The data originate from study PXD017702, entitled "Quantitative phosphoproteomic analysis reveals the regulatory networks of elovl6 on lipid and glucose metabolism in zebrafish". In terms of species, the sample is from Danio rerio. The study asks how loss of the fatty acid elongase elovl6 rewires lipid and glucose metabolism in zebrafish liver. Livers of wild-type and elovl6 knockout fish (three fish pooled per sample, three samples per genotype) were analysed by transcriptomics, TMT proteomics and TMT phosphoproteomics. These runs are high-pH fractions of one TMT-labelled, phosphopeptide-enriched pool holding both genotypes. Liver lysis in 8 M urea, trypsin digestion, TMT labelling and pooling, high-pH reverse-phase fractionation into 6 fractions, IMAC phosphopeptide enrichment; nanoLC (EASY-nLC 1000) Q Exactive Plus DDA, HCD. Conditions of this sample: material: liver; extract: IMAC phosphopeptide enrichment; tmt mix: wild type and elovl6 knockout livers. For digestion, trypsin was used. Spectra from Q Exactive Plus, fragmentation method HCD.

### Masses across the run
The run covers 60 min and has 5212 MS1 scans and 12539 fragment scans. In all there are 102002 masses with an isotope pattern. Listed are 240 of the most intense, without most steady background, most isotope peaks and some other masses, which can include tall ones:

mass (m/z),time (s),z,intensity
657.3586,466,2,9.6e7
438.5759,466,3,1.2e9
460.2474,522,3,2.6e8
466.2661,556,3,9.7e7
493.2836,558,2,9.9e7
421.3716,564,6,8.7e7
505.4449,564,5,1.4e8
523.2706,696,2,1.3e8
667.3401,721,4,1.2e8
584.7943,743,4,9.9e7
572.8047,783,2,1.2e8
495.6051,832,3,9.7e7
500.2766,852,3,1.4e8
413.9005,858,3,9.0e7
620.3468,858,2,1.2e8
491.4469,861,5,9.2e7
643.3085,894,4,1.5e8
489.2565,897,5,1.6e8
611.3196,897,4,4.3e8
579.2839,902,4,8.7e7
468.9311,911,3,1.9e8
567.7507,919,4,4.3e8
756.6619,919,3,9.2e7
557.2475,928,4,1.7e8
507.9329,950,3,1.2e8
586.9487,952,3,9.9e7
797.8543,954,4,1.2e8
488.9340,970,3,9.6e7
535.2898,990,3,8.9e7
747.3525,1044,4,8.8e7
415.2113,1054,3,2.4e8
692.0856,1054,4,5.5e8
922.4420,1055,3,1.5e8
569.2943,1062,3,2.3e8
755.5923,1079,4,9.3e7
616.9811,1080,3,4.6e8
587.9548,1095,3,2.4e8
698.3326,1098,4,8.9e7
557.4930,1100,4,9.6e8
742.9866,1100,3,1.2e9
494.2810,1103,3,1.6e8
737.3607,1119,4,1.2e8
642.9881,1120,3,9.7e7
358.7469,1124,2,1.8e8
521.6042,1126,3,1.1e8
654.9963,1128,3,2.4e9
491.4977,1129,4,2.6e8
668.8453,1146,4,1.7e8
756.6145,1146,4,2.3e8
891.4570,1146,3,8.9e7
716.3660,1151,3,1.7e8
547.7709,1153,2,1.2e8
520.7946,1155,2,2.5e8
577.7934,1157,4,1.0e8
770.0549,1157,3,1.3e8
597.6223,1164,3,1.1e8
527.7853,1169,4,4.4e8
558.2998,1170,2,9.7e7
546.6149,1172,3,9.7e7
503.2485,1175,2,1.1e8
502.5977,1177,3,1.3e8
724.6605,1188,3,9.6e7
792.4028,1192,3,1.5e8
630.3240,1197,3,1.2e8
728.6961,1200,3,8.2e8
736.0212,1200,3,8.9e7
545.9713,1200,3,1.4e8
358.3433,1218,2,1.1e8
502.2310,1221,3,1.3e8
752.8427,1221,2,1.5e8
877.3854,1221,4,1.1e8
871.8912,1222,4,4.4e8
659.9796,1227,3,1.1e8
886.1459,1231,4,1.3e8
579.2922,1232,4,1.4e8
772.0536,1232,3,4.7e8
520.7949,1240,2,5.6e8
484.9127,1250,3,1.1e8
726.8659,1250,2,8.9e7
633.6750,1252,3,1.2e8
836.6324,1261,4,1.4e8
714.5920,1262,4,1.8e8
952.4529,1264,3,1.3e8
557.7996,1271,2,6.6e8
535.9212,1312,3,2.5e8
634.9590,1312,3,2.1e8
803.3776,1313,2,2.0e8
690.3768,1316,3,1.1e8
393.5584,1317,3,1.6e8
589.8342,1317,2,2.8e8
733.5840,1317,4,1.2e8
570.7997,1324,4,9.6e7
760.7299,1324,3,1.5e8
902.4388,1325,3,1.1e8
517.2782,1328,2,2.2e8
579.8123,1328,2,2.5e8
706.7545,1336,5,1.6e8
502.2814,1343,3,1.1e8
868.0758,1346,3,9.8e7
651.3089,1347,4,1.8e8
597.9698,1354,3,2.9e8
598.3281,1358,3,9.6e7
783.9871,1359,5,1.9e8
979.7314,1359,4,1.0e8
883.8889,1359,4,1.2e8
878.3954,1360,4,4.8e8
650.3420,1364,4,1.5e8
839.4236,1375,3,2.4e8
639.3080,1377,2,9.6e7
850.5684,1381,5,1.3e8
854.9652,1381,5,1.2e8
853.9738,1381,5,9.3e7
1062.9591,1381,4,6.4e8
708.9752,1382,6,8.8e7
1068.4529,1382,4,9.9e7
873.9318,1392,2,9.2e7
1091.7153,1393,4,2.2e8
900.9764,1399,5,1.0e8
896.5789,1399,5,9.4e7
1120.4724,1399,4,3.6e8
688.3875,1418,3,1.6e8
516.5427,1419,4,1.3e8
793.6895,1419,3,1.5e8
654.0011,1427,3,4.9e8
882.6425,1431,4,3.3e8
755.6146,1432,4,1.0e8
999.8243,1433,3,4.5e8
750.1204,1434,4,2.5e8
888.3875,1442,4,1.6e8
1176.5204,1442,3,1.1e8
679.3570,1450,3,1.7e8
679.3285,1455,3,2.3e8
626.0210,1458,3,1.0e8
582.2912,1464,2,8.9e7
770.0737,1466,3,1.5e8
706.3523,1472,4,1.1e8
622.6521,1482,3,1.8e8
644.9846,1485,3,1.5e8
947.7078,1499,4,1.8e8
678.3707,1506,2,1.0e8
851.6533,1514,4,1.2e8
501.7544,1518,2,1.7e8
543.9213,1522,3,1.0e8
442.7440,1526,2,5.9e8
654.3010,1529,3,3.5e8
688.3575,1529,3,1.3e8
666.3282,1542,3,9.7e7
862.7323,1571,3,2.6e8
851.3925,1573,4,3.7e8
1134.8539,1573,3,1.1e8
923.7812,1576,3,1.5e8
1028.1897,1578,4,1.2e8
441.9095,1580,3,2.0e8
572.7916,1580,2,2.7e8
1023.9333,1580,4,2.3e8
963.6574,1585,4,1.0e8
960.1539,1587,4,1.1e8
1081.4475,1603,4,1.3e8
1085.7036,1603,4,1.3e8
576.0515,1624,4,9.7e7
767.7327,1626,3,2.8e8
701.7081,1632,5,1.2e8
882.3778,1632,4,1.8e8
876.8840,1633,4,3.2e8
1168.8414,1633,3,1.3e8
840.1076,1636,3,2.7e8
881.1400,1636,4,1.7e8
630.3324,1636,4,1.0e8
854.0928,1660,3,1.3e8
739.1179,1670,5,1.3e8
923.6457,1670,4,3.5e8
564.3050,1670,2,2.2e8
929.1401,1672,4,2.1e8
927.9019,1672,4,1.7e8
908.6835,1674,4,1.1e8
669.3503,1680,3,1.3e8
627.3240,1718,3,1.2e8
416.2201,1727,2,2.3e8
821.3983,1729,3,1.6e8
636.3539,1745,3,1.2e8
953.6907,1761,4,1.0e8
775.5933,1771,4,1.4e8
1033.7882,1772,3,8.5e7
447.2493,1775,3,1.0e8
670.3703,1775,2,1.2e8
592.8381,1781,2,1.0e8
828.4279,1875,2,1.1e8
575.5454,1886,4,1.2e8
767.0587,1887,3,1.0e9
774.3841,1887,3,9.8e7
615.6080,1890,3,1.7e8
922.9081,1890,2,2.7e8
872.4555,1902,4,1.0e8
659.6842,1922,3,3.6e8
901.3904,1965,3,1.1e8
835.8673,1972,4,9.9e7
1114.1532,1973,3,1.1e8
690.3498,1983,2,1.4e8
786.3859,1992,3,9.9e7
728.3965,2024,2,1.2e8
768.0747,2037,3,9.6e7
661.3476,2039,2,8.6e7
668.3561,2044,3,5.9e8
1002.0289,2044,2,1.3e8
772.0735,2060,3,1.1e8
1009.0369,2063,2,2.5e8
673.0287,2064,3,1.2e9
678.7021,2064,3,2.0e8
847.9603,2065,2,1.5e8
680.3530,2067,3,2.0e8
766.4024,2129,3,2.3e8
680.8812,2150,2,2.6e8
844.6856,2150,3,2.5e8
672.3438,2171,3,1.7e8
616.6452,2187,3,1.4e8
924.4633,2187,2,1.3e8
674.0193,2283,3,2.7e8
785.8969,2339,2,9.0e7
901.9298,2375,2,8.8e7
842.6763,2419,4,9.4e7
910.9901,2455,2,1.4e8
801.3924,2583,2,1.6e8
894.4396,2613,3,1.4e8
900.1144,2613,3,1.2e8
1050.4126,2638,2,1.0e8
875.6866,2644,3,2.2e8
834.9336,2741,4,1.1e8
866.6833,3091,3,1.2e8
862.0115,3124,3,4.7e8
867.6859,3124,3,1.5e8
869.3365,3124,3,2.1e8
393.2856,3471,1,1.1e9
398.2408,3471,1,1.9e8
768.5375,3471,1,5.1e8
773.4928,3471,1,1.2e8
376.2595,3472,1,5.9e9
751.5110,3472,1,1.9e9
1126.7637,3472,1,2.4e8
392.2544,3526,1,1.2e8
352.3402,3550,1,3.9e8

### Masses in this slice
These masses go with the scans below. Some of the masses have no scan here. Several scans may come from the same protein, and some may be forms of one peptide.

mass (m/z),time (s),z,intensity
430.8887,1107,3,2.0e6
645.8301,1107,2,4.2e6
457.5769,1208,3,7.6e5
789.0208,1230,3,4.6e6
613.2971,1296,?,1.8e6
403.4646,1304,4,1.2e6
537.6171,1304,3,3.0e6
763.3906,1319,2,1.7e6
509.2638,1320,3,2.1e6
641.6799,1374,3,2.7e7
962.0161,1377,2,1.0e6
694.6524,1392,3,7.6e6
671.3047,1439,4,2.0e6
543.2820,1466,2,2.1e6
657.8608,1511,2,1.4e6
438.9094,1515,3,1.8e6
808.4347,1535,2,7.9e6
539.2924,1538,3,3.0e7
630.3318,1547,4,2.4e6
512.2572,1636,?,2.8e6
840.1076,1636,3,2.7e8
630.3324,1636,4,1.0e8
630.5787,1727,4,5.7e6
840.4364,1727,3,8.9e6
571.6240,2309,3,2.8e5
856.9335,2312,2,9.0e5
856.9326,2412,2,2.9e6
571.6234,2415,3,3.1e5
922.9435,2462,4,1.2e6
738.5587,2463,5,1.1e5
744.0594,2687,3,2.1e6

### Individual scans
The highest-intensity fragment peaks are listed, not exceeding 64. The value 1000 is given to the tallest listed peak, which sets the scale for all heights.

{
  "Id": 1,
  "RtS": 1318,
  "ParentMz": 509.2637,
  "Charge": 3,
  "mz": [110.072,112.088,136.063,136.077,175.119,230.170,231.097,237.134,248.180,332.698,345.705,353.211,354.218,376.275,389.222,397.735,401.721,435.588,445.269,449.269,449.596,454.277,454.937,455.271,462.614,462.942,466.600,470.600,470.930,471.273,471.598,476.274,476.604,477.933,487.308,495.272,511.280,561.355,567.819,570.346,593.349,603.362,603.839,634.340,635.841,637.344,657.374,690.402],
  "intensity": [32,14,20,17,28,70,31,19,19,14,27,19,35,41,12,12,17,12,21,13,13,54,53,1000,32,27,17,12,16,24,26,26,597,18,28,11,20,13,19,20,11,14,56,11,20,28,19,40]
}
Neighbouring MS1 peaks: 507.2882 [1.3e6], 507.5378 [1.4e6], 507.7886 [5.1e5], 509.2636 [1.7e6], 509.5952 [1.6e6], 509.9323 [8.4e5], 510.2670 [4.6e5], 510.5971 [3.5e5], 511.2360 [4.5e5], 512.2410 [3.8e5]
Ranked matches:
1) [TMT6plex]-LSGM[Oxidation]SPRPLS[Phospho]R [0.95]
2) [TMT6plex]-LSGM[Oxidation]S[Phospho]PRPLSR [0.05]
The peaks do not settle the modification site.
Source protein: Triple functional domain protein (trio, Q1LUA6)
Fragment matches, taking the likeliest candidate:
- imm(R-17), 112.088
- y1, 175.119
- tag ion, 230.170
- y6-98^2, 354.218
- y7-98^2, 397.735
- y4-98, 454.277
- precursor-98^3, 476.604
- b3, 487.308
- b4-64, 570.346
- b4, 634.340
- b5-64, 657.374

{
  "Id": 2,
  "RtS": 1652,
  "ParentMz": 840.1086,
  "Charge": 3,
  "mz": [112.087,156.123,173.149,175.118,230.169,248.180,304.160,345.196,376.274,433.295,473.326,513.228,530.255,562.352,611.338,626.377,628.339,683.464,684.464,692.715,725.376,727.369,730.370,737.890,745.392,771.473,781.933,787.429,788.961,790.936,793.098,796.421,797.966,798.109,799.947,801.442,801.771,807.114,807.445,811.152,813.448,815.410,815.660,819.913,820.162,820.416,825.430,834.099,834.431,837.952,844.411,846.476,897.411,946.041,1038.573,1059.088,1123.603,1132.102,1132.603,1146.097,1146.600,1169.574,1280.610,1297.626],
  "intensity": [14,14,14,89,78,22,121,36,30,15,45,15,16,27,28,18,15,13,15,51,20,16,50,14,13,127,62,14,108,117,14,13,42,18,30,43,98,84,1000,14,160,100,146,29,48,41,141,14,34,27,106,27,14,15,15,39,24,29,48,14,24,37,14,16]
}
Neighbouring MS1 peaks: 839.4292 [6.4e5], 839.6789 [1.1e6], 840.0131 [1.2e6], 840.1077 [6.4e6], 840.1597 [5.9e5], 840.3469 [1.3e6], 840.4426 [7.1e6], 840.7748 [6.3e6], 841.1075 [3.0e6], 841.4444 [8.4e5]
Ranked matches:
1) [TMT6plex]-DK[TMT6plex]S[Phospho]PVRQPIDNLSPEER [0.99]
Source protein: RNA-binding motif protein 39b (rbm39b, Q58ER0)
Fragment matches:
- imm(R-17), 112.087
- y1, 175.118
- tag ion, 230.169
- y2, 304.160
- b1, 345.196
- y4-17, 513.228
- y4, 530.255
- b6-98^2, 562.352
- b6^2, 611.338
- b7-98^2, 626.377
- y16^3, 725.376
- y12^2, 727.369
- y6, 730.370
- b3-98, 771.473
- b10-98^2, 788.961
- precursor-98^3, 807.445
- y14^2, 825.430
- precursor-18^3, 834.099
- precursor-17^3, 834.431
- b10^2, 837.952
- y7, 844.411
- b13-98^2, 946.041
- y16-98^2, 1038.573
- b15-98^2, 1059.088
- b16-98^2, 1123.603
- y10, 1169.574
- y11-17, 1280.610
- y11, 1297.626

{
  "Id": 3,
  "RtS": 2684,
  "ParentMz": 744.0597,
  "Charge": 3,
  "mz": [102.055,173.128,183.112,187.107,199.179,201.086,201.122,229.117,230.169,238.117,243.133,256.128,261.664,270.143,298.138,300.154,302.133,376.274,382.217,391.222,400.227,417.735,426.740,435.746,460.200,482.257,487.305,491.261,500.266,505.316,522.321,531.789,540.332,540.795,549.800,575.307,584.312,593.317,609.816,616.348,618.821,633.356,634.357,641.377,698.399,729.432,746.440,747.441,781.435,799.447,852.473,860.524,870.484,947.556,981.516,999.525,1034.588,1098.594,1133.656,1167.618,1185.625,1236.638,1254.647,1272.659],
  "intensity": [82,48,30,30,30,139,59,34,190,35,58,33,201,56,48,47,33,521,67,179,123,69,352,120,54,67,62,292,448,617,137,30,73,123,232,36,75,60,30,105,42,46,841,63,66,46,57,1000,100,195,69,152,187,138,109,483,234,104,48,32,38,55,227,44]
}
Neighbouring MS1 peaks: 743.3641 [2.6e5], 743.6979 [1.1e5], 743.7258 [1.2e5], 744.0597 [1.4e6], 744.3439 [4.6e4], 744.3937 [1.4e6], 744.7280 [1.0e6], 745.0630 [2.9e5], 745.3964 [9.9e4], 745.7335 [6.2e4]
Ranked matches: none found

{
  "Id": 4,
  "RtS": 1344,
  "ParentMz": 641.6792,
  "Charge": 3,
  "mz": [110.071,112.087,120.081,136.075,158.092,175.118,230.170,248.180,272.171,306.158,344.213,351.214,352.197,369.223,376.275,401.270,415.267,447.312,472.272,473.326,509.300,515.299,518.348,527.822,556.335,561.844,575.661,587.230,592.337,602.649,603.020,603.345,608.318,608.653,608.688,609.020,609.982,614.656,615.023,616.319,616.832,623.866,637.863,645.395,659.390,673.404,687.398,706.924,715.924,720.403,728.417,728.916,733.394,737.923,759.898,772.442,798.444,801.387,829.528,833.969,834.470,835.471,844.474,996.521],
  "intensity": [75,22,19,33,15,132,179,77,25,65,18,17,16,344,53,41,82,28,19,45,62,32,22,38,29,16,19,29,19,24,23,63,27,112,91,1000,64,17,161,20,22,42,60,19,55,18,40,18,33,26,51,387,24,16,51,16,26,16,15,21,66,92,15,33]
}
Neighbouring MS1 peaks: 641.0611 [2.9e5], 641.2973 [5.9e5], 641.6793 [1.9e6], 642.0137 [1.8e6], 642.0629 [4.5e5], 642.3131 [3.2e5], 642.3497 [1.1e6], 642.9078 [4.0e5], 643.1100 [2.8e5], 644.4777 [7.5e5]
Ranked matches:
1) [TMT6plex]-NQK[TMT6plex]PQGYVT[Phospho]PPR [0.99]
Source protein: Kinesin-like protein KIF1C (si:ch73-375g18.1, A0AC58IMS7)
Fragment matches:
- imm(R-17), 112.087
- imm(Y), 136.075
- y1-17, 158.092
- y1, 175.118
- tag ion, 230.170
- y2, 272.171
- b1, 344.213
- y3-18, 351.214
- y3-17, 352.197
- y3, 369.223
- b3^2, 415.267
- b2, 472.272
- b5^2, 527.822
- b6^2, 556.335
- precursor-98^3, 609.020
- b7^2, 637.863
- b8^2, 687.398
- b9-98^2, 728.916
- b3, 829.528
- y9-98, 996.521

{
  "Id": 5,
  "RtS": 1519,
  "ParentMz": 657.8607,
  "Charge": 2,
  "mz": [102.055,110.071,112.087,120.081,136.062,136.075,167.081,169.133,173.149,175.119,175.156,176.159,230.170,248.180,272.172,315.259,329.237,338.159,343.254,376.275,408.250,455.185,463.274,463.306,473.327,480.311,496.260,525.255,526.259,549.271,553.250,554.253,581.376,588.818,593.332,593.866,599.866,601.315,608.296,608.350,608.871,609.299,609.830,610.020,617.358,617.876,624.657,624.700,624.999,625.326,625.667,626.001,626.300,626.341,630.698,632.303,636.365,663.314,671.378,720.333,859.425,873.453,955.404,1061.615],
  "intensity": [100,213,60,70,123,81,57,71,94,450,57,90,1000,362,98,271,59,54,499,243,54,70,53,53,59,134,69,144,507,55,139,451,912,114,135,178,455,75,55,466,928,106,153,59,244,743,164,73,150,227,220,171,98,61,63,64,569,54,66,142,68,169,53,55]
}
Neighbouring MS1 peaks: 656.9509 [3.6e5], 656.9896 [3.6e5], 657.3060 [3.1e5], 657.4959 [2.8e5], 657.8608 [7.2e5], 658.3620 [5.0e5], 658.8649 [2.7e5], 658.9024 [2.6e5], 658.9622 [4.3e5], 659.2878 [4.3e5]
Ranked matches:
1) [TMT6plex]-LHSS[Phospho]PPLVR [0.80]
2) [TMT6plex]-LHS[Phospho]SPPLVR [0.15]
The peaks do not settle the modification site.
Source protein: non-specific serine/threonine protein kinase (mast2, E7F723)
Fragment matches, taking the likeliest candidate:
- imm(H), 110.071
- imm(R-17), 112.087
- y1, 175.119
- tag ion, 230.170
- a1, 315.259
- b1, 343.254
- b2, 480.311
- y5, 581.376
- precursor-98^2, 608.871
- b4-98, 636.365

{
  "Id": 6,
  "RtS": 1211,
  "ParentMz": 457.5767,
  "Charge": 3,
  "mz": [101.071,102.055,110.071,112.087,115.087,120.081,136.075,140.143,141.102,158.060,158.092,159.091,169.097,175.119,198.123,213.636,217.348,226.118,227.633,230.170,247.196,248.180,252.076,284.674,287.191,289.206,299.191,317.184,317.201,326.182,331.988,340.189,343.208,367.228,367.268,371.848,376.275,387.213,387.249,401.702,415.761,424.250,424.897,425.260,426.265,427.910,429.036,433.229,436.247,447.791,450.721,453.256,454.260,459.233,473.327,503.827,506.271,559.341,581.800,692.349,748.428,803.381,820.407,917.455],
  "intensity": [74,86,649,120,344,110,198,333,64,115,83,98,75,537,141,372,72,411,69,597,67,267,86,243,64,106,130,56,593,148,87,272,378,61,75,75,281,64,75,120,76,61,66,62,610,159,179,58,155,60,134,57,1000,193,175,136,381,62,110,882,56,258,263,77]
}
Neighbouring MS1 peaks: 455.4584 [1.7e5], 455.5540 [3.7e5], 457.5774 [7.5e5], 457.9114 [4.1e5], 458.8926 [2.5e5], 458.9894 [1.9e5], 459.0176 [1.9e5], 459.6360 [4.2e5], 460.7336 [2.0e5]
Ranked matches:
1) [TMT6plex]-SHPQWYPAR [0.99]
Source protein: Very-long-chain enoyl-CoA reductase (tecrb, A0A8M9QLQ8)
Fragment matches:
- imm(Q), 101.071
- imm(H), 110.071
- imm(R-17), 112.087
- imm(Y), 136.075
- PA-28 internal, 141.102
- y1-17, 158.092
- imm(W), 159.091
- PA internal, 169.097
- y1, 175.119
- PQ-28 internal, 198.123
- PQ internal, 226.118
- b2^2, 227.633
- tag ion, 230.170
- a1, 289.206
- b1, 317.201
- y3-17, 326.182
- b4^2, 340.189
- y3, 343.208
- a2, 426.265
- b5^2, 433.229
- b2-18, 436.247
- y7-17^2, 450.721
- b2, 454.260
- y7^2, 459.233
- y4, 506.271
- y5, 692.349
- y6-17, 803.381
- y6, 820.407
- y7, 917.455

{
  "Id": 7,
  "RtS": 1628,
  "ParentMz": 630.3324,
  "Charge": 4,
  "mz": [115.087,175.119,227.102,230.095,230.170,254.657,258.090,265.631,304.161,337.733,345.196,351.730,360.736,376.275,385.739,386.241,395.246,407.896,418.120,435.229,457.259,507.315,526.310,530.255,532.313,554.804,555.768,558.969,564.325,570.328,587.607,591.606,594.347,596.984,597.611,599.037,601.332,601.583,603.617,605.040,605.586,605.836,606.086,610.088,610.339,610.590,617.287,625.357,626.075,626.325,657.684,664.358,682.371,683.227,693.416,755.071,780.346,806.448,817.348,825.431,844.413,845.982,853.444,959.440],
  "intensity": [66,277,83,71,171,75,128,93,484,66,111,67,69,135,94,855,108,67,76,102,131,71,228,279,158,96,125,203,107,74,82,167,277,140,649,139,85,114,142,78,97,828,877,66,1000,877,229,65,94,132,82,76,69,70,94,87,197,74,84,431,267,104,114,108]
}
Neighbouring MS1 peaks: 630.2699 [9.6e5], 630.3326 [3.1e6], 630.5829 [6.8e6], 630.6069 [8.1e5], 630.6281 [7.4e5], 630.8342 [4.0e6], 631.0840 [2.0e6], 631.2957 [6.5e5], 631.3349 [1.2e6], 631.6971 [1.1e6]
The same neutral mass as scan 2, at another charge and at about the same time. Recurring here: scan 2's b1, y1, y2, y4, y7 and y14^2.
Ranked matches:
1) [TMT6plex]-DK[TMT6plex]S[Phospho]PVRQPIDNLSPEER [0.99]
Source protein: RNA-binding motif protein 39b (rbm39b, Q58ER0)
Fragment matches:
- y1, 175.119
- tag ion, 230.170
- y4^2, 265.631
- y2, 304.161
- b1, 345.196
- b2^2, 351.730
- b3-98^2, 386.241
- b6^3, 407.896
- b3^2, 435.229
- y4, 530.255
- b10^3, 558.969
- b11^3, 596.984
- precursor-98^4, 605.836
- precursor-98^4 isotope, 606.086
- y5, 617.287
- precursor-17^4, 626.075
- precursor-17^4 isotope, 626.325
- y14^2, 825.431
- y7, 844.413
- b11-98^2, 845.982
- y8, 959.440

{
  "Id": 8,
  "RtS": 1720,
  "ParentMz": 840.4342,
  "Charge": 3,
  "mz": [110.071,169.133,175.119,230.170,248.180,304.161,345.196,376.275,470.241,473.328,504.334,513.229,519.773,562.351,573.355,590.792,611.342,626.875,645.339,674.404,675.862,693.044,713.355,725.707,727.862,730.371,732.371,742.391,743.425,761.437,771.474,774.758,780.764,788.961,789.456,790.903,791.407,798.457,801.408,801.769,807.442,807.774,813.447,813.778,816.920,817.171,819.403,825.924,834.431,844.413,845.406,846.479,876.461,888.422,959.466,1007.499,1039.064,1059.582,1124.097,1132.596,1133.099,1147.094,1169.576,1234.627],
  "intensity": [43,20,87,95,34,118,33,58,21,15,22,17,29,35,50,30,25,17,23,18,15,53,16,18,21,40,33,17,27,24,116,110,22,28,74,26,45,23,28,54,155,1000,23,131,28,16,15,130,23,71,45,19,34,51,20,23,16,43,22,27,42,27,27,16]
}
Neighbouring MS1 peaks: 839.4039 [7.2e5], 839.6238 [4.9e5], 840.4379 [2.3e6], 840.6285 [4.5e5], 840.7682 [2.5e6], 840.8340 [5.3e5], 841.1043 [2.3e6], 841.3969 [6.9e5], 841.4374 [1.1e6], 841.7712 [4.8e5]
Relative to scan 2, the neutral mass is about 0.98 Da heavier. The peaks in common include scan 2's b1, b6^2, y1, y2, y6, y7 and y10. Shifted by that mass, divided by the ion's charge: that scan's y12^2 to 727.862, y14^2 to 825.924, y16^3 to 725.707.
Ranked matches:
1) [TMT6plex]-DK[TMT6plex]S[Phospho]PVRQ[Deamidated]PIDNLSPEER [0.90]
Source protein: RNA-binding motif protein 39b (rbm39b, Q58ER0)
Fragment matches:
- y1, 175.119
- tag ion, 230.170
- y2, 304.161
- b1, 345.196
- y4-17, 513.229
- b6-98^2, 562.351
- b6^2, 611.342
- b7-98^2, 626.875
- b7^2, 675.862
- y16^3, 725.707
- y12^2, 727.862
- y6, 730.371
- b3-98, 771.474
- b10-98^2, 789.456
- precursor-98^3, 807.774
- y14-18^2, 816.920
- y14^2, 825.924
- precursor-18^3, 834.431
- y7, 844.413
- b11-98^2, 846.479
- y16-98^2, 1039.064
- b15-98^2, 1059.582
- b16-98^2, 1124.097
- y10, 1169.576

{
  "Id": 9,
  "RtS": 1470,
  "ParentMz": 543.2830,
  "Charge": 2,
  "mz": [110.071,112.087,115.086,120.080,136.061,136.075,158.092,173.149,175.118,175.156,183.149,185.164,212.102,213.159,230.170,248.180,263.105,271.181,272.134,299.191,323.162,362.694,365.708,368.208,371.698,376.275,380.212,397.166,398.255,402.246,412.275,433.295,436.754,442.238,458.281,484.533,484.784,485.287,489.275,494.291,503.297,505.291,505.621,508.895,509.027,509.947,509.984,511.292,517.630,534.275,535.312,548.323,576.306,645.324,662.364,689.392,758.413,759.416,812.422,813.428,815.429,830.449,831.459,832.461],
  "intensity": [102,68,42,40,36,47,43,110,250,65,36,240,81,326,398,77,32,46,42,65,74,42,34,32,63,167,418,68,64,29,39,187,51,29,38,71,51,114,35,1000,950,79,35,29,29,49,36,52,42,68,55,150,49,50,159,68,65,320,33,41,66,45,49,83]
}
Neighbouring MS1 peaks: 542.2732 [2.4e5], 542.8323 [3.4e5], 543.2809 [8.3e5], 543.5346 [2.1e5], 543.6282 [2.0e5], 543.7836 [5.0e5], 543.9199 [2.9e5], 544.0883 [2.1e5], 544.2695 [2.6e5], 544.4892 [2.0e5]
Ranked matches:
1) [TMT6plex]-S[Phospho]LSSLNR [0.85]
2) [TMT6plex]-S[Phospho]ISSLNR [0.15]
The sequence fits with Ile and with Leu.
Source protein: non-specific serine/threonine protein kinase (mast2, E7F723)
Fragment matches, taking the likeliest candidate:
- imm(R-17), 112.087
- y1-17, 158.092
- y1, 175.118
- tag ion, 230.170
- y2-17, 272.134
- b1, 397.166
- y3, 402.246
- b2-98, 412.275
- y4, 489.275
- precursor-98^2, 494.291
- precursor-18^2, 534.275
- y5, 576.306
- y6, 689.392

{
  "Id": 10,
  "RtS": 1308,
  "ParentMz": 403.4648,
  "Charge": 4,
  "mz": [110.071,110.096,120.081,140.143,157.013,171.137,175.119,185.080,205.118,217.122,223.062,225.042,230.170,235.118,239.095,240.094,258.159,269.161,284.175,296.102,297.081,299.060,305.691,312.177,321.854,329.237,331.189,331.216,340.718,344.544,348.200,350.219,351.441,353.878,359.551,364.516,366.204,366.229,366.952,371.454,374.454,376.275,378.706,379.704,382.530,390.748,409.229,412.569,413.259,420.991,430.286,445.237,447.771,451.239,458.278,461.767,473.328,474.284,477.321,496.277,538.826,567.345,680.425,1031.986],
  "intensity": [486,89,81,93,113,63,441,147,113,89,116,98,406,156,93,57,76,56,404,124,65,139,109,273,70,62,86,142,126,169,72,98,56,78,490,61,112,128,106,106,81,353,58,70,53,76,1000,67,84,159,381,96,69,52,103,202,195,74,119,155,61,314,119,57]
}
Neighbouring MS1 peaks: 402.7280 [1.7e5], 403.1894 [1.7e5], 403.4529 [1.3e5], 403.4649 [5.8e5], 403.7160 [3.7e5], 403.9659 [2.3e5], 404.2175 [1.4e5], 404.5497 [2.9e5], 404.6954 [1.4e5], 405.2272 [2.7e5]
Ranked matches:
1) [TMT6plex]-TVHIQNS[Phospho]LPHR [0.99]
Source protein: Transporter (slc6a22.2, A0AB32TWV6)
Fragment matches:
- imm(H), 110.071
- y1, 175.119
- y3^2, 205.118
- tag ion, 230.170
- PH internal, 235.118
- b3^2, 284.175
- y2, 312.177
- b1, 331.216
- b4^2, 340.718
- LPH internal, 348.200
- VHI internal, 350.219
- y3, 409.229
- b2, 430.286
- b6^2, 461.767
- b7-98^2, 496.277
- b3, 567.345
- b4, 680.425

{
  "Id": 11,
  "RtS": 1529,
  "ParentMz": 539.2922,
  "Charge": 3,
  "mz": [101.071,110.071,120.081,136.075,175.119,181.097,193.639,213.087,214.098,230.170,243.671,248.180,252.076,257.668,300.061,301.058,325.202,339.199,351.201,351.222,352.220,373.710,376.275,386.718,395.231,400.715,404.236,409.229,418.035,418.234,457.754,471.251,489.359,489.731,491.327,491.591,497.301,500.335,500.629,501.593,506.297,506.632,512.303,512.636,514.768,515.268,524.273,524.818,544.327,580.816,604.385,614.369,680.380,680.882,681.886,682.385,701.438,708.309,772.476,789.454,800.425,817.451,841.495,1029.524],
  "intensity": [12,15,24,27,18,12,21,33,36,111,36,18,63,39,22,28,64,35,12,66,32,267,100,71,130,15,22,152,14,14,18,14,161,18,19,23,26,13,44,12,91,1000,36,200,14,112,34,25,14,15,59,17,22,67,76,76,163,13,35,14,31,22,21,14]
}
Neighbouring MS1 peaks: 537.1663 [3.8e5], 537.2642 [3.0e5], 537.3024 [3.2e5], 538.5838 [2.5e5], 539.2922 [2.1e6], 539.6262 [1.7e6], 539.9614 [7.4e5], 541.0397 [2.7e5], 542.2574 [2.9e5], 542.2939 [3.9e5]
Ranked matches:
1) [TMT6plex]-RQYS[Phospho]APDLK[TMT6plex] [0.99]
Source protein: Kinesin-like protein KIF1C (si:ch73-375g18.1, A0AC58IMS7)
Fragment matches:
- imm(Q), 101.071
- imm(Y), 136.075
- b1^2, 193.639
- PD internal, 213.087
- tag ion, 230.170
- b2^2, 257.668
- b3^2, 339.199
- y4^2, 351.222
- b4-98^2, 373.710
- y1, 376.275
- b5-98^2, 409.229
- b6-98^2, 457.754
- y2, 489.359
- b2-17, 497.301
- precursor-98^3, 506.632
- b7-98^2, 515.268
- y3, 604.385
- y4, 701.438
- y5, 772.476
- b5-98, 817.451
- y6-98, 841.495
- b7-98, 1029.524

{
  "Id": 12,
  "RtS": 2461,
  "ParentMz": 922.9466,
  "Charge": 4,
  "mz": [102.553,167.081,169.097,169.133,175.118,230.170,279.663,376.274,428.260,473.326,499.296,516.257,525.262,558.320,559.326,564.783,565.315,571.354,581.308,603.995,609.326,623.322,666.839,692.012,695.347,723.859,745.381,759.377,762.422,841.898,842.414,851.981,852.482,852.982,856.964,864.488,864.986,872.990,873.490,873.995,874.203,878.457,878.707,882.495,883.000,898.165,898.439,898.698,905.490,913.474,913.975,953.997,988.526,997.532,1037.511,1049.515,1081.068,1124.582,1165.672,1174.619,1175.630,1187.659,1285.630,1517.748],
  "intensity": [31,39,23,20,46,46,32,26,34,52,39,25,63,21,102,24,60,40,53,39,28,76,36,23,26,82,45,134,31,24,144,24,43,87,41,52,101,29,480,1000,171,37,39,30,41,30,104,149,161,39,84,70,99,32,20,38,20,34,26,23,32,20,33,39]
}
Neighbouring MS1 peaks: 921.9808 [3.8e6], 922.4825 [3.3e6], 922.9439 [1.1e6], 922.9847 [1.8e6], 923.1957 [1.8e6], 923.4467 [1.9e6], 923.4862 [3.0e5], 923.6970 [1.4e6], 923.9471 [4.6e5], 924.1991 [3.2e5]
Ranked matches:
1) [TMT6plex]-RGDSYGPSPVSGGAPS[Phospho]PPLMIEGPGRPPS[Phospho]APVGR [0.90]
Source protein: Transport and Golgi organization protein 1 homolog (mia3, F1R5N2)
Fragment matches:
- y1, 175.118
- tag ion, 230.170
- b3^2, 279.663
- y4, 428.260
- y5, 499.296
- b8-18^2, 516.257
- b8^2, 525.262
- b3, 558.320
- b9-18^2, 564.783
- y12-98^2, 565.315
- b10^2, 623.322
- b11^2, 666.839
- b12^2, 695.347
- b13^2, 723.859
- b14^2, 759.377
- y8-98, 762.422
- b16-98^2, 842.414
- y17-98^2, 856.964
- precursor-98^4, 898.439
- precursor-98^4 isotope, 898.698
- y18-98^2, 905.490
- y20-98^2, 1037.511
- b8, 1049.515
- b14, 1517.748

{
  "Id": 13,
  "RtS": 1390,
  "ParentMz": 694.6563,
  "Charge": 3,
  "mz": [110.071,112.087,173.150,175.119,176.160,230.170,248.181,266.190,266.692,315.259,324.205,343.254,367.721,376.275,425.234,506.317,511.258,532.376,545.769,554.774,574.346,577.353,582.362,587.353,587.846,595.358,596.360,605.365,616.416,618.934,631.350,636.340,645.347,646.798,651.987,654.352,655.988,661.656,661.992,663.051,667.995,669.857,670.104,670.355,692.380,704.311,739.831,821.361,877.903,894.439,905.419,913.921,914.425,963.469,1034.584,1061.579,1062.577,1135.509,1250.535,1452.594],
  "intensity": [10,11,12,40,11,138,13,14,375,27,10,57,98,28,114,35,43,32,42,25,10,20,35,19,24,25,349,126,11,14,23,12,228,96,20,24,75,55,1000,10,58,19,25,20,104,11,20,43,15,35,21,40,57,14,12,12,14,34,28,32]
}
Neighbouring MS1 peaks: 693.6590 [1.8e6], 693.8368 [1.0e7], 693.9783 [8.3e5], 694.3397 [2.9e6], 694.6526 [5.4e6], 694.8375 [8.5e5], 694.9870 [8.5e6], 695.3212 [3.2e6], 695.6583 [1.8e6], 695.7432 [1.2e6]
Ranked matches:
1) [TMT6plex]-LYADSDS[Phospho]GDDSDK[TMT6plex]R [0.95]
Source protein: Kinesin-like protein KIF1C (si:ch73-375g18.1, A0AC58IMS7)
Fragment matches:
- imm(R-17), 112.087
- y1, 175.119
- tag ion, 230.170
- y2^2, 266.692
- a1, 315.259
- y3^2, 324.205
- b1, 343.254
- y4^2, 367.721
- y5^2, 425.234
- b2, 506.317
- y7^2, 511.258
- y2, 532.376
- y8-98^2, 545.769
- b3, 577.353
- y10-98^2, 646.798
- precursor-98^3, 661.992
- b4, 692.380
- y11-98^2, 704.311
- y12-98^2, 739.831
- y13-98^2, 821.361
- b6, 894.439
- b9-98, 1135.509
- b10-98, 1250.535
- b12-98, 1452.594

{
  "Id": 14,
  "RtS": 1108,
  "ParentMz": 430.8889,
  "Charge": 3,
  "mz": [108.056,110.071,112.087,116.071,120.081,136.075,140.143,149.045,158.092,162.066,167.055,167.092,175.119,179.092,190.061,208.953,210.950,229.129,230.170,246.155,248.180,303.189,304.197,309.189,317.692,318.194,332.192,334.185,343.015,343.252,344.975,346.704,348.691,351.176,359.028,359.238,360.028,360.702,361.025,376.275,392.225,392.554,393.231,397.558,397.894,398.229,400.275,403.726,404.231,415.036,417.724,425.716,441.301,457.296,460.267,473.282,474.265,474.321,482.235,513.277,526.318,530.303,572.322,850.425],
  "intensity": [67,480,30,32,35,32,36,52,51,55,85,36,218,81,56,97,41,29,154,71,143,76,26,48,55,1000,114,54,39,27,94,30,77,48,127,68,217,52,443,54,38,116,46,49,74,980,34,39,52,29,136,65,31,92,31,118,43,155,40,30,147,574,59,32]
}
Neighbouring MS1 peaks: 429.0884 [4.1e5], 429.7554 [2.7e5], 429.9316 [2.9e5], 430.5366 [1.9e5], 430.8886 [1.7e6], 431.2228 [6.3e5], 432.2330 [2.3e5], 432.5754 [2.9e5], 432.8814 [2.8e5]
Ranked matches:
1) [TMT6plex]-LGGS[Phospho]HGNLAR [0.99]
Source protein: Protein furry homolog-like isoform X1 (fryl, A0AC58I3F5)
Fragment matches:
- imm(H), 110.071
- imm(R-17), 112.087
- y1-17, 158.092
- y1, 175.119
- y2-17, 229.129
- tag ion, 230.170
- y2, 246.155
- b5-98^2, 332.192
- y6^2, 334.185
- b1, 343.252
- y3, 359.238
- b6-98^2, 360.702
- precursor-98^3, 398.229
- b2, 400.275
- b7-98^2, 417.724
- y9-98^2, 425.716
- b3, 457.296
- y4, 473.282
- b8-98^2, 474.265
- y5-17, 513.277
- b4-98, 526.318
- y5, 530.303
- y9-98, 850.425

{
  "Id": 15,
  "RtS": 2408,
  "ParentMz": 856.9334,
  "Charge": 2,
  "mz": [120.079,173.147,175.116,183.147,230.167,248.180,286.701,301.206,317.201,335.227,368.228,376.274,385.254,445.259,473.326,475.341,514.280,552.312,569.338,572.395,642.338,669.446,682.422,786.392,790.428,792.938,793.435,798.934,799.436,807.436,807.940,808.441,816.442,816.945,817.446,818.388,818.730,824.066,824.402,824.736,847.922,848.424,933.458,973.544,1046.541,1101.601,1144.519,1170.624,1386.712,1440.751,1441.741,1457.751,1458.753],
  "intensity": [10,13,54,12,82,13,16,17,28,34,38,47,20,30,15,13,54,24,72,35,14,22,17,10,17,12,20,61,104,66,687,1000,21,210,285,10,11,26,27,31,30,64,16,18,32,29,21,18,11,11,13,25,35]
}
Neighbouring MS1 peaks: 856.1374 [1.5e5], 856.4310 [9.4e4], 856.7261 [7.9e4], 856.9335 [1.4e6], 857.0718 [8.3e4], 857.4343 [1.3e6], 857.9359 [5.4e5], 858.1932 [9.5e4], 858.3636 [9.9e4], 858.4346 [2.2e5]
Ranked matches:
1) [TMT6plex]-SQS[Phospho]QGSFLPSPIR [0.99]
Source protein: Transport and Golgi organization protein 1 homolog (mia3, F1R5N2)
Fragment matches:
- imm(F), 120.079
- y1, 175.116
- tag ion, 230.167
- b1, 317.201
- y3-17, 368.228
- y3, 385.254
- b2, 445.259
- b3-98, 514.280
- y5-17, 552.312
- y5, 569.338
- b4-98, 642.338
- y6, 682.422
- b6-98, 786.392
- precursor-98^2, 807.940
- precursor-98^2 isotope, 808.441
- precursor-18^2, 847.922
- b7-98, 933.458
- y9, 973.544
- b8-98, 1046.541
- y10, 1101.601
- b8, 1144.519
- y11-98, 1170.624
- b12-98, 1440.751

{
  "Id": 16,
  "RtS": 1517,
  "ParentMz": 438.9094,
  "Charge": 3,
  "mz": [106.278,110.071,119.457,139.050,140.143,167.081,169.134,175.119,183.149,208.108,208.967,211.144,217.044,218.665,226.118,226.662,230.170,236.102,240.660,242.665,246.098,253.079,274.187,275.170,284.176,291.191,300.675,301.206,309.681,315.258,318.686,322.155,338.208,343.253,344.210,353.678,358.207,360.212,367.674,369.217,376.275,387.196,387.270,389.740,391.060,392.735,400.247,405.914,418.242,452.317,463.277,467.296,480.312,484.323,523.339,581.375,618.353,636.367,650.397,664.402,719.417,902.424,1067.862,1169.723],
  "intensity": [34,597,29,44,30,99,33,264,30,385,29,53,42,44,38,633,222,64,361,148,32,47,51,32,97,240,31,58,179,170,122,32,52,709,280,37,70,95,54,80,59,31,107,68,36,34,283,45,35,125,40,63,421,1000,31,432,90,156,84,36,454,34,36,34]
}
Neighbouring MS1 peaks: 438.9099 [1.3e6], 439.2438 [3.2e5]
Ranked matches:
1) [TMT6plex]-LHSS[Phospho]PPLVR [0.95]
Source protein: non-specific serine/threonine protein kinase (mast2, E7F723)
Fragment matches:
- imm(H), 110.071
- y1, 175.119
- PL-28 internal, 183.149
- PL internal, 211.144
- tag ion, 230.170
- b2^2, 240.660
- y4^2, 242.665
- y2, 274.187
- b3-18^2, 275.170
- b3^2, 284.176
- y5^2, 291.191
- a1, 315.258
- b4-98^2, 318.686
- b1, 343.253
- b4^2, 367.674
- y7-98^2, 369.217
- y3, 387.270
- a2, 452.317
- y4-17, 467.296
- b2, 480.312
- y4, 484.323
- y5, 581.375
- b4-98, 636.367
- y6-98, 650.397

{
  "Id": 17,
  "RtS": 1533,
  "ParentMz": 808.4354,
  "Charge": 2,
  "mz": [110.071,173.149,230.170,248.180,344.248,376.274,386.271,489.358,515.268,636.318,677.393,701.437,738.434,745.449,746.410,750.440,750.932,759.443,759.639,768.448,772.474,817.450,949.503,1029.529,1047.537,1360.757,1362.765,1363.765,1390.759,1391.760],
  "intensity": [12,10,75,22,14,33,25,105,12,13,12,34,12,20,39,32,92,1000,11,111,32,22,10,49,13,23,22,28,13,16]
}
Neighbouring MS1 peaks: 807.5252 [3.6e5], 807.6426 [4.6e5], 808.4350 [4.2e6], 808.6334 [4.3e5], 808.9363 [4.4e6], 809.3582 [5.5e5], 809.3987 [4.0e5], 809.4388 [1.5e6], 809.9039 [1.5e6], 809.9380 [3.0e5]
The same neutral mass as scan 11, in a different charge state and at about the same time. Shared peaks include that scan's y1, y2, y4 and y5.
Ranked matches:
1) [TMT6plex]-RQYS[Phospho]APDLK[TMT6plex] [0.99]
Source protein: Kinesin-like protein KIF1C (si:ch73-375g18.1, A0AC58IMS7)
Fragment matches:
- tag ion, 230.170
- y1, 376.274
- b1, 386.271
- y2, 489.358
- b7-98^2, 515.268
- b3, 677.393
- y4, 701.437
- b4-98, 746.410
- precursor-98^2, 759.443
- y5, 772.474
- b5-98, 817.450
- b7-98, 1029.529

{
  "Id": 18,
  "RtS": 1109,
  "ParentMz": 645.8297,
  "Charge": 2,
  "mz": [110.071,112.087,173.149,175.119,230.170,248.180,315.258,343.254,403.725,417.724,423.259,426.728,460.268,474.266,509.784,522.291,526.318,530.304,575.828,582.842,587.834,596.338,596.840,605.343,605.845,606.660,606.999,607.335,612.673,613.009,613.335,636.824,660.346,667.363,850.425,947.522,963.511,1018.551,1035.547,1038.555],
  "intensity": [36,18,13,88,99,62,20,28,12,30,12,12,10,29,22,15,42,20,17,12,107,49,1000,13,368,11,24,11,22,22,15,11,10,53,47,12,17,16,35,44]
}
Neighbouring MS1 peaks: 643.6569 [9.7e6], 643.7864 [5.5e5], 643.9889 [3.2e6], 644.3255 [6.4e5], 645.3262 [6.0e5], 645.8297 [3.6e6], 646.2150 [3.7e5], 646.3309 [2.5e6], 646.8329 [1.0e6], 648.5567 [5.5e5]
The same neutral mass as scan 14, at another charge and at about the same time. Recurring here: scan 14's b1, y1 and y5.
Ranked matches:
1) [TMT6plex]-LGGS[Phospho]HGNLAR [0.99]
Source protein: Protein furry homolog-like isoform X1 (fryl, A0AC58I3F5)
Fragment matches:
- imm(H), 110.071
- imm(R-17), 112.087
- y1, 175.119
- tag ion, 230.170
- a1, 315.258
- b1, 343.254
- b7-98^2, 417.724
- b8-98^2, 474.266
- b9-98^2, 509.784
- b4-98, 526.318
- y5, 530.304
- precursor-98^2, 596.840
- precursor-18^2, 636.824
- y6, 667.363
- y9-98, 850.425
- b8-98, 947.522
- b9-98, 1018.551

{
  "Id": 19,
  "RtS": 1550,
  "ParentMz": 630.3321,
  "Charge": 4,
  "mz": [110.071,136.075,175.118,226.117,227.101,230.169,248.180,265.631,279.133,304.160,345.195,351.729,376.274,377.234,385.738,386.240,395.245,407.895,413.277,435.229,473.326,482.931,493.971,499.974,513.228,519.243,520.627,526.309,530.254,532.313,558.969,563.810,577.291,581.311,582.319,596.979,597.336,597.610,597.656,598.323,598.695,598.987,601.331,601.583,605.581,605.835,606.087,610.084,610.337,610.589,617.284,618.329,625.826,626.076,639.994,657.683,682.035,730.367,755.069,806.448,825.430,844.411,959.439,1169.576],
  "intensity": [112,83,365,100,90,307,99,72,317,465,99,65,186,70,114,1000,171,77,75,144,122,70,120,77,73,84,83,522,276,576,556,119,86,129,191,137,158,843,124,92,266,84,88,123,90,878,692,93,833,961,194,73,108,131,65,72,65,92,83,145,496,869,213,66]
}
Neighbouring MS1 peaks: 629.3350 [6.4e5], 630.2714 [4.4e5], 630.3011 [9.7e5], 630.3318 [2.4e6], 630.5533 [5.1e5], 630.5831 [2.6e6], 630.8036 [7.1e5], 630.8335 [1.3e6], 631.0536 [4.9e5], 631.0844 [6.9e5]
Same precursor as scan 7. Shared peaks include scan 7's y1, y2, y4, y4^2, y5, y7, y8 and y14^2.
Ranked matches:
1) [TMT6plex]-DK[TMT6plex]S[Phospho]PVRQPIDNLSPEER [0.99]
Source protein: RNA-binding motif protein 39b (rbm39b, Q58ER0)
Fragment matches:
- y1, 175.118
- QP internal, 226.117
- PE internal, 227.101
- tag ion, 230.169
- y4^2, 265.631
- y2, 304.160
- b1, 345.195
- b2^2, 351.729
- b3-98^2, 386.240
- b6^3, 407.895
- b3^2, 435.229
- b8^3, 482.931
- y4-17, 513.228
- b9^3, 520.627
- y4, 530.254
- b10^3, 558.969
- b11^3, 596.979
- precursor-98^4, 605.835
- precursor-98^4 isotope, 606.087
- y5, 617.284
- precursor-18^4, 625.826
- precursor-17^4, 626.076
- y6, 730.367
- y14^2, 825.430
- y7, 844.411
- y8, 959.439
- y10, 1169.576

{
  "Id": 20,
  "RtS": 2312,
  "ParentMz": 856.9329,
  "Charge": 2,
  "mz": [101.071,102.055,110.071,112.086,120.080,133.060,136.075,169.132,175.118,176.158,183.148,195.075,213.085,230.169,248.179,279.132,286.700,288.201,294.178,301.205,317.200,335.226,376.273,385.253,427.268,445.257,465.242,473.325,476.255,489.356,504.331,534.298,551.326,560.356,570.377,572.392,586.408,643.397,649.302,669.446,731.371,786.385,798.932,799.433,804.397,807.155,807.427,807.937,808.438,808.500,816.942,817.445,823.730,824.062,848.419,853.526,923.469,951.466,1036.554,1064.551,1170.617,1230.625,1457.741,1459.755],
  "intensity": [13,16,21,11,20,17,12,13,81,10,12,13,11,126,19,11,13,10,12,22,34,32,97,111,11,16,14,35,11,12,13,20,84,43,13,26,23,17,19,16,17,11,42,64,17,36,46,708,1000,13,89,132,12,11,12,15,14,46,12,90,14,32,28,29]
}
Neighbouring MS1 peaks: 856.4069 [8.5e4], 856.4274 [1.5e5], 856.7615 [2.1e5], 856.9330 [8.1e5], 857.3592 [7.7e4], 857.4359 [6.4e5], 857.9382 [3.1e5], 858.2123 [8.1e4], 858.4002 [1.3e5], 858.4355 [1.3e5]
Same precursor as scan 15, but 2 min earlier. A modification may sit on another residue here, which would move the fragments between the two sites. Recurring here: scan 15's b1, b2, y1 and y3.
Ranked matches:
1) [TMT6plex]-SQSQGSFLPS[Phospho]PIR [0.99]
Source protein: Transport and Golgi organization protein 1 homolog (mia3, F1R5N2)
Fragment matches:
- imm(Q), 101.071
- imm(R-17), 112.086
- imm(F), 120.080
- y1, 175.118
- tag ion, 230.169
- y2, 288.201
- b1, 317.200
- y3, 385.253
- b2, 445.257
- y5-98, 551.326
- y5, 649.302
- b6-18, 786.385
- b6, 804.397
- precursor-98^2, 807.937
- precursor-98^2 isotope, 808.438
- precursor-17^2, 848.419
- a7, 923.469
- b7, 951.466
- a8, 1036.554
- b8, 1064.551
- y11-98, 1170.617
- b10-98, 1230.625

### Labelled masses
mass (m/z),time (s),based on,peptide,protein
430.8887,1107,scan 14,[TMT6plex]-LGGS[Phospho]HGNLAR,fryl
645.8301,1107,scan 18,[TMT6plex]-LGGS[Phospho]HGNLAR,fryl
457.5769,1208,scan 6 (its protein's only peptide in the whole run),[TMT6plex]-SHPQWYPAR,tecrb (rests on one peptide)
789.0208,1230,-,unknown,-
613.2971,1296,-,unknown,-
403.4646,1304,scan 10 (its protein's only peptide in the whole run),[TMT6plex]-TVHIQNS[Phospho]LPHR,slc6a22.2 (rests on one peptide)
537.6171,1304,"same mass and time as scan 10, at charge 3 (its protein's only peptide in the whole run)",[TMT6plex]-TVHIQNS[Phospho]LPHR,slc6a22.2 (rests on one peptide)
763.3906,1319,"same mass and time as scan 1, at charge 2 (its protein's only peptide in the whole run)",[TMT6plex]-LSGM[Oxidation]SPRPLS[Phospho]R (site uncertain),trio (rests on one peptide)
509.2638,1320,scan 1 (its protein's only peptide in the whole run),[TMT6plex]-LSGM[Oxidation]SPRPLS[Phospho]R (site uncertain),trio (rests on one peptide)
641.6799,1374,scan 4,[TMT6plex]-NQK[TMT6plex]PQGYVT[Phospho]PPR,si:ch73-375g18.1
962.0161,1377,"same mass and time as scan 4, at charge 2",[TMT6plex]-NQK[TMT6plex]PQGYVT[Phospho]PPR,si:ch73-375g18.1
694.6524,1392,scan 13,[TMT6plex]-LYADSDS[Phospho]GDDSDK[TMT6plex]R,si:ch73-375g18.1
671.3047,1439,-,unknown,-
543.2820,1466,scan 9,[TMT6plex]-S[Phospho]LSSLNR,mast2
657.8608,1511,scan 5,[TMT6plex]-LHSS[Phospho]PPLVR (site uncertain),mast2
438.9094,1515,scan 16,[TMT6plex]-LHSS[Phospho]PPLVR,mast2
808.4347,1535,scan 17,[TMT6plex]-RQYS[Phospho]APDLK[TMT6plex],si:ch73-375g18.1
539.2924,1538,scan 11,[TMT6plex]-RQYS[Phospho]APDLK[TMT6plex],si:ch73-375g18.1
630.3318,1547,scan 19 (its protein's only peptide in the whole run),[TMT6plex]-DK[TMT6plex]S[Phospho]PVRQPIDNLSPEER,rbm39b (rests on one peptide)
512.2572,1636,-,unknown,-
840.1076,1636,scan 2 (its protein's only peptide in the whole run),[TMT6plex]-DK[TMT6plex]S[Phospho]PVRQPIDNLSPEER,rbm39b (rests on one peptide)
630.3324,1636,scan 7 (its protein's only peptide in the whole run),[TMT6plex]-DK[TMT6plex]S[Phospho]PVRQPIDNLSPEER,rbm39b (rests on one peptide)
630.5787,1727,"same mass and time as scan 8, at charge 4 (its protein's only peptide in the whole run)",[TMT6plex]-DK[TMT6plex]S[Phospho]PVRQ[Deamidated]PIDNLSPEER,rbm39b (rests on one peptide)
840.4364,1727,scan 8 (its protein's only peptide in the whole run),[TMT6plex]-DK[TMT6plex]S[Phospho]PVRQ[Deamidated]PIDNLSPEER,rbm39b (rests on one peptide)
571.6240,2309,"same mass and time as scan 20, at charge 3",[TMT6plex]-SQSQGSFLPS[Phospho]PIR,mia3
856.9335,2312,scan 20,[TMT6plex]-SQSQGSFLPS[Phospho]PIR,mia3
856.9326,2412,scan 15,[TMT6plex]-SQS[Phospho]QGSFLPSPIR,mia3
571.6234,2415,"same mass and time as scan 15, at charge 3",[TMT6plex]-SQS[Phospho]QGSFLPSPIR,mia3
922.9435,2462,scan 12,[TMT6plex]-RGDSYGPSPVSGGAPS[Phospho]PPLMIEGPGRPPS[Phospho]APVGR,mia3
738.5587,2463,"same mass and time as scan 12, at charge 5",[TMT6plex]-RGDSYGPSPVSGGAPS[Phospho]PPLMIEGPGRPPS[Phospho]APVGR,mia3
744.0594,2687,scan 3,unknown,-

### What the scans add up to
- Scans 4, 11, 13 and 17: 3 peptides of Kinesin-like protein KIF1C (si:ch73-375g18.1, A0AC58IMS7). These scans cover residues 680-693, 1146-1157 and 1160-1168 of its 1174 residues.
- Scans 5, 9 and 16: 2 peptides of non-specific serine/threonine protein kinase (mast2, E7F723). These scans cover residues 1243-1249 and 1377-1385 of its 1934 residues.
- Scans 12, 15 and 20: 2 peptides of Transport and Golgi organization protein 1 homolog (mia3, F1R5N2). These scans cover residues 1614-1647 and 1718-1730 of its 1874 residues.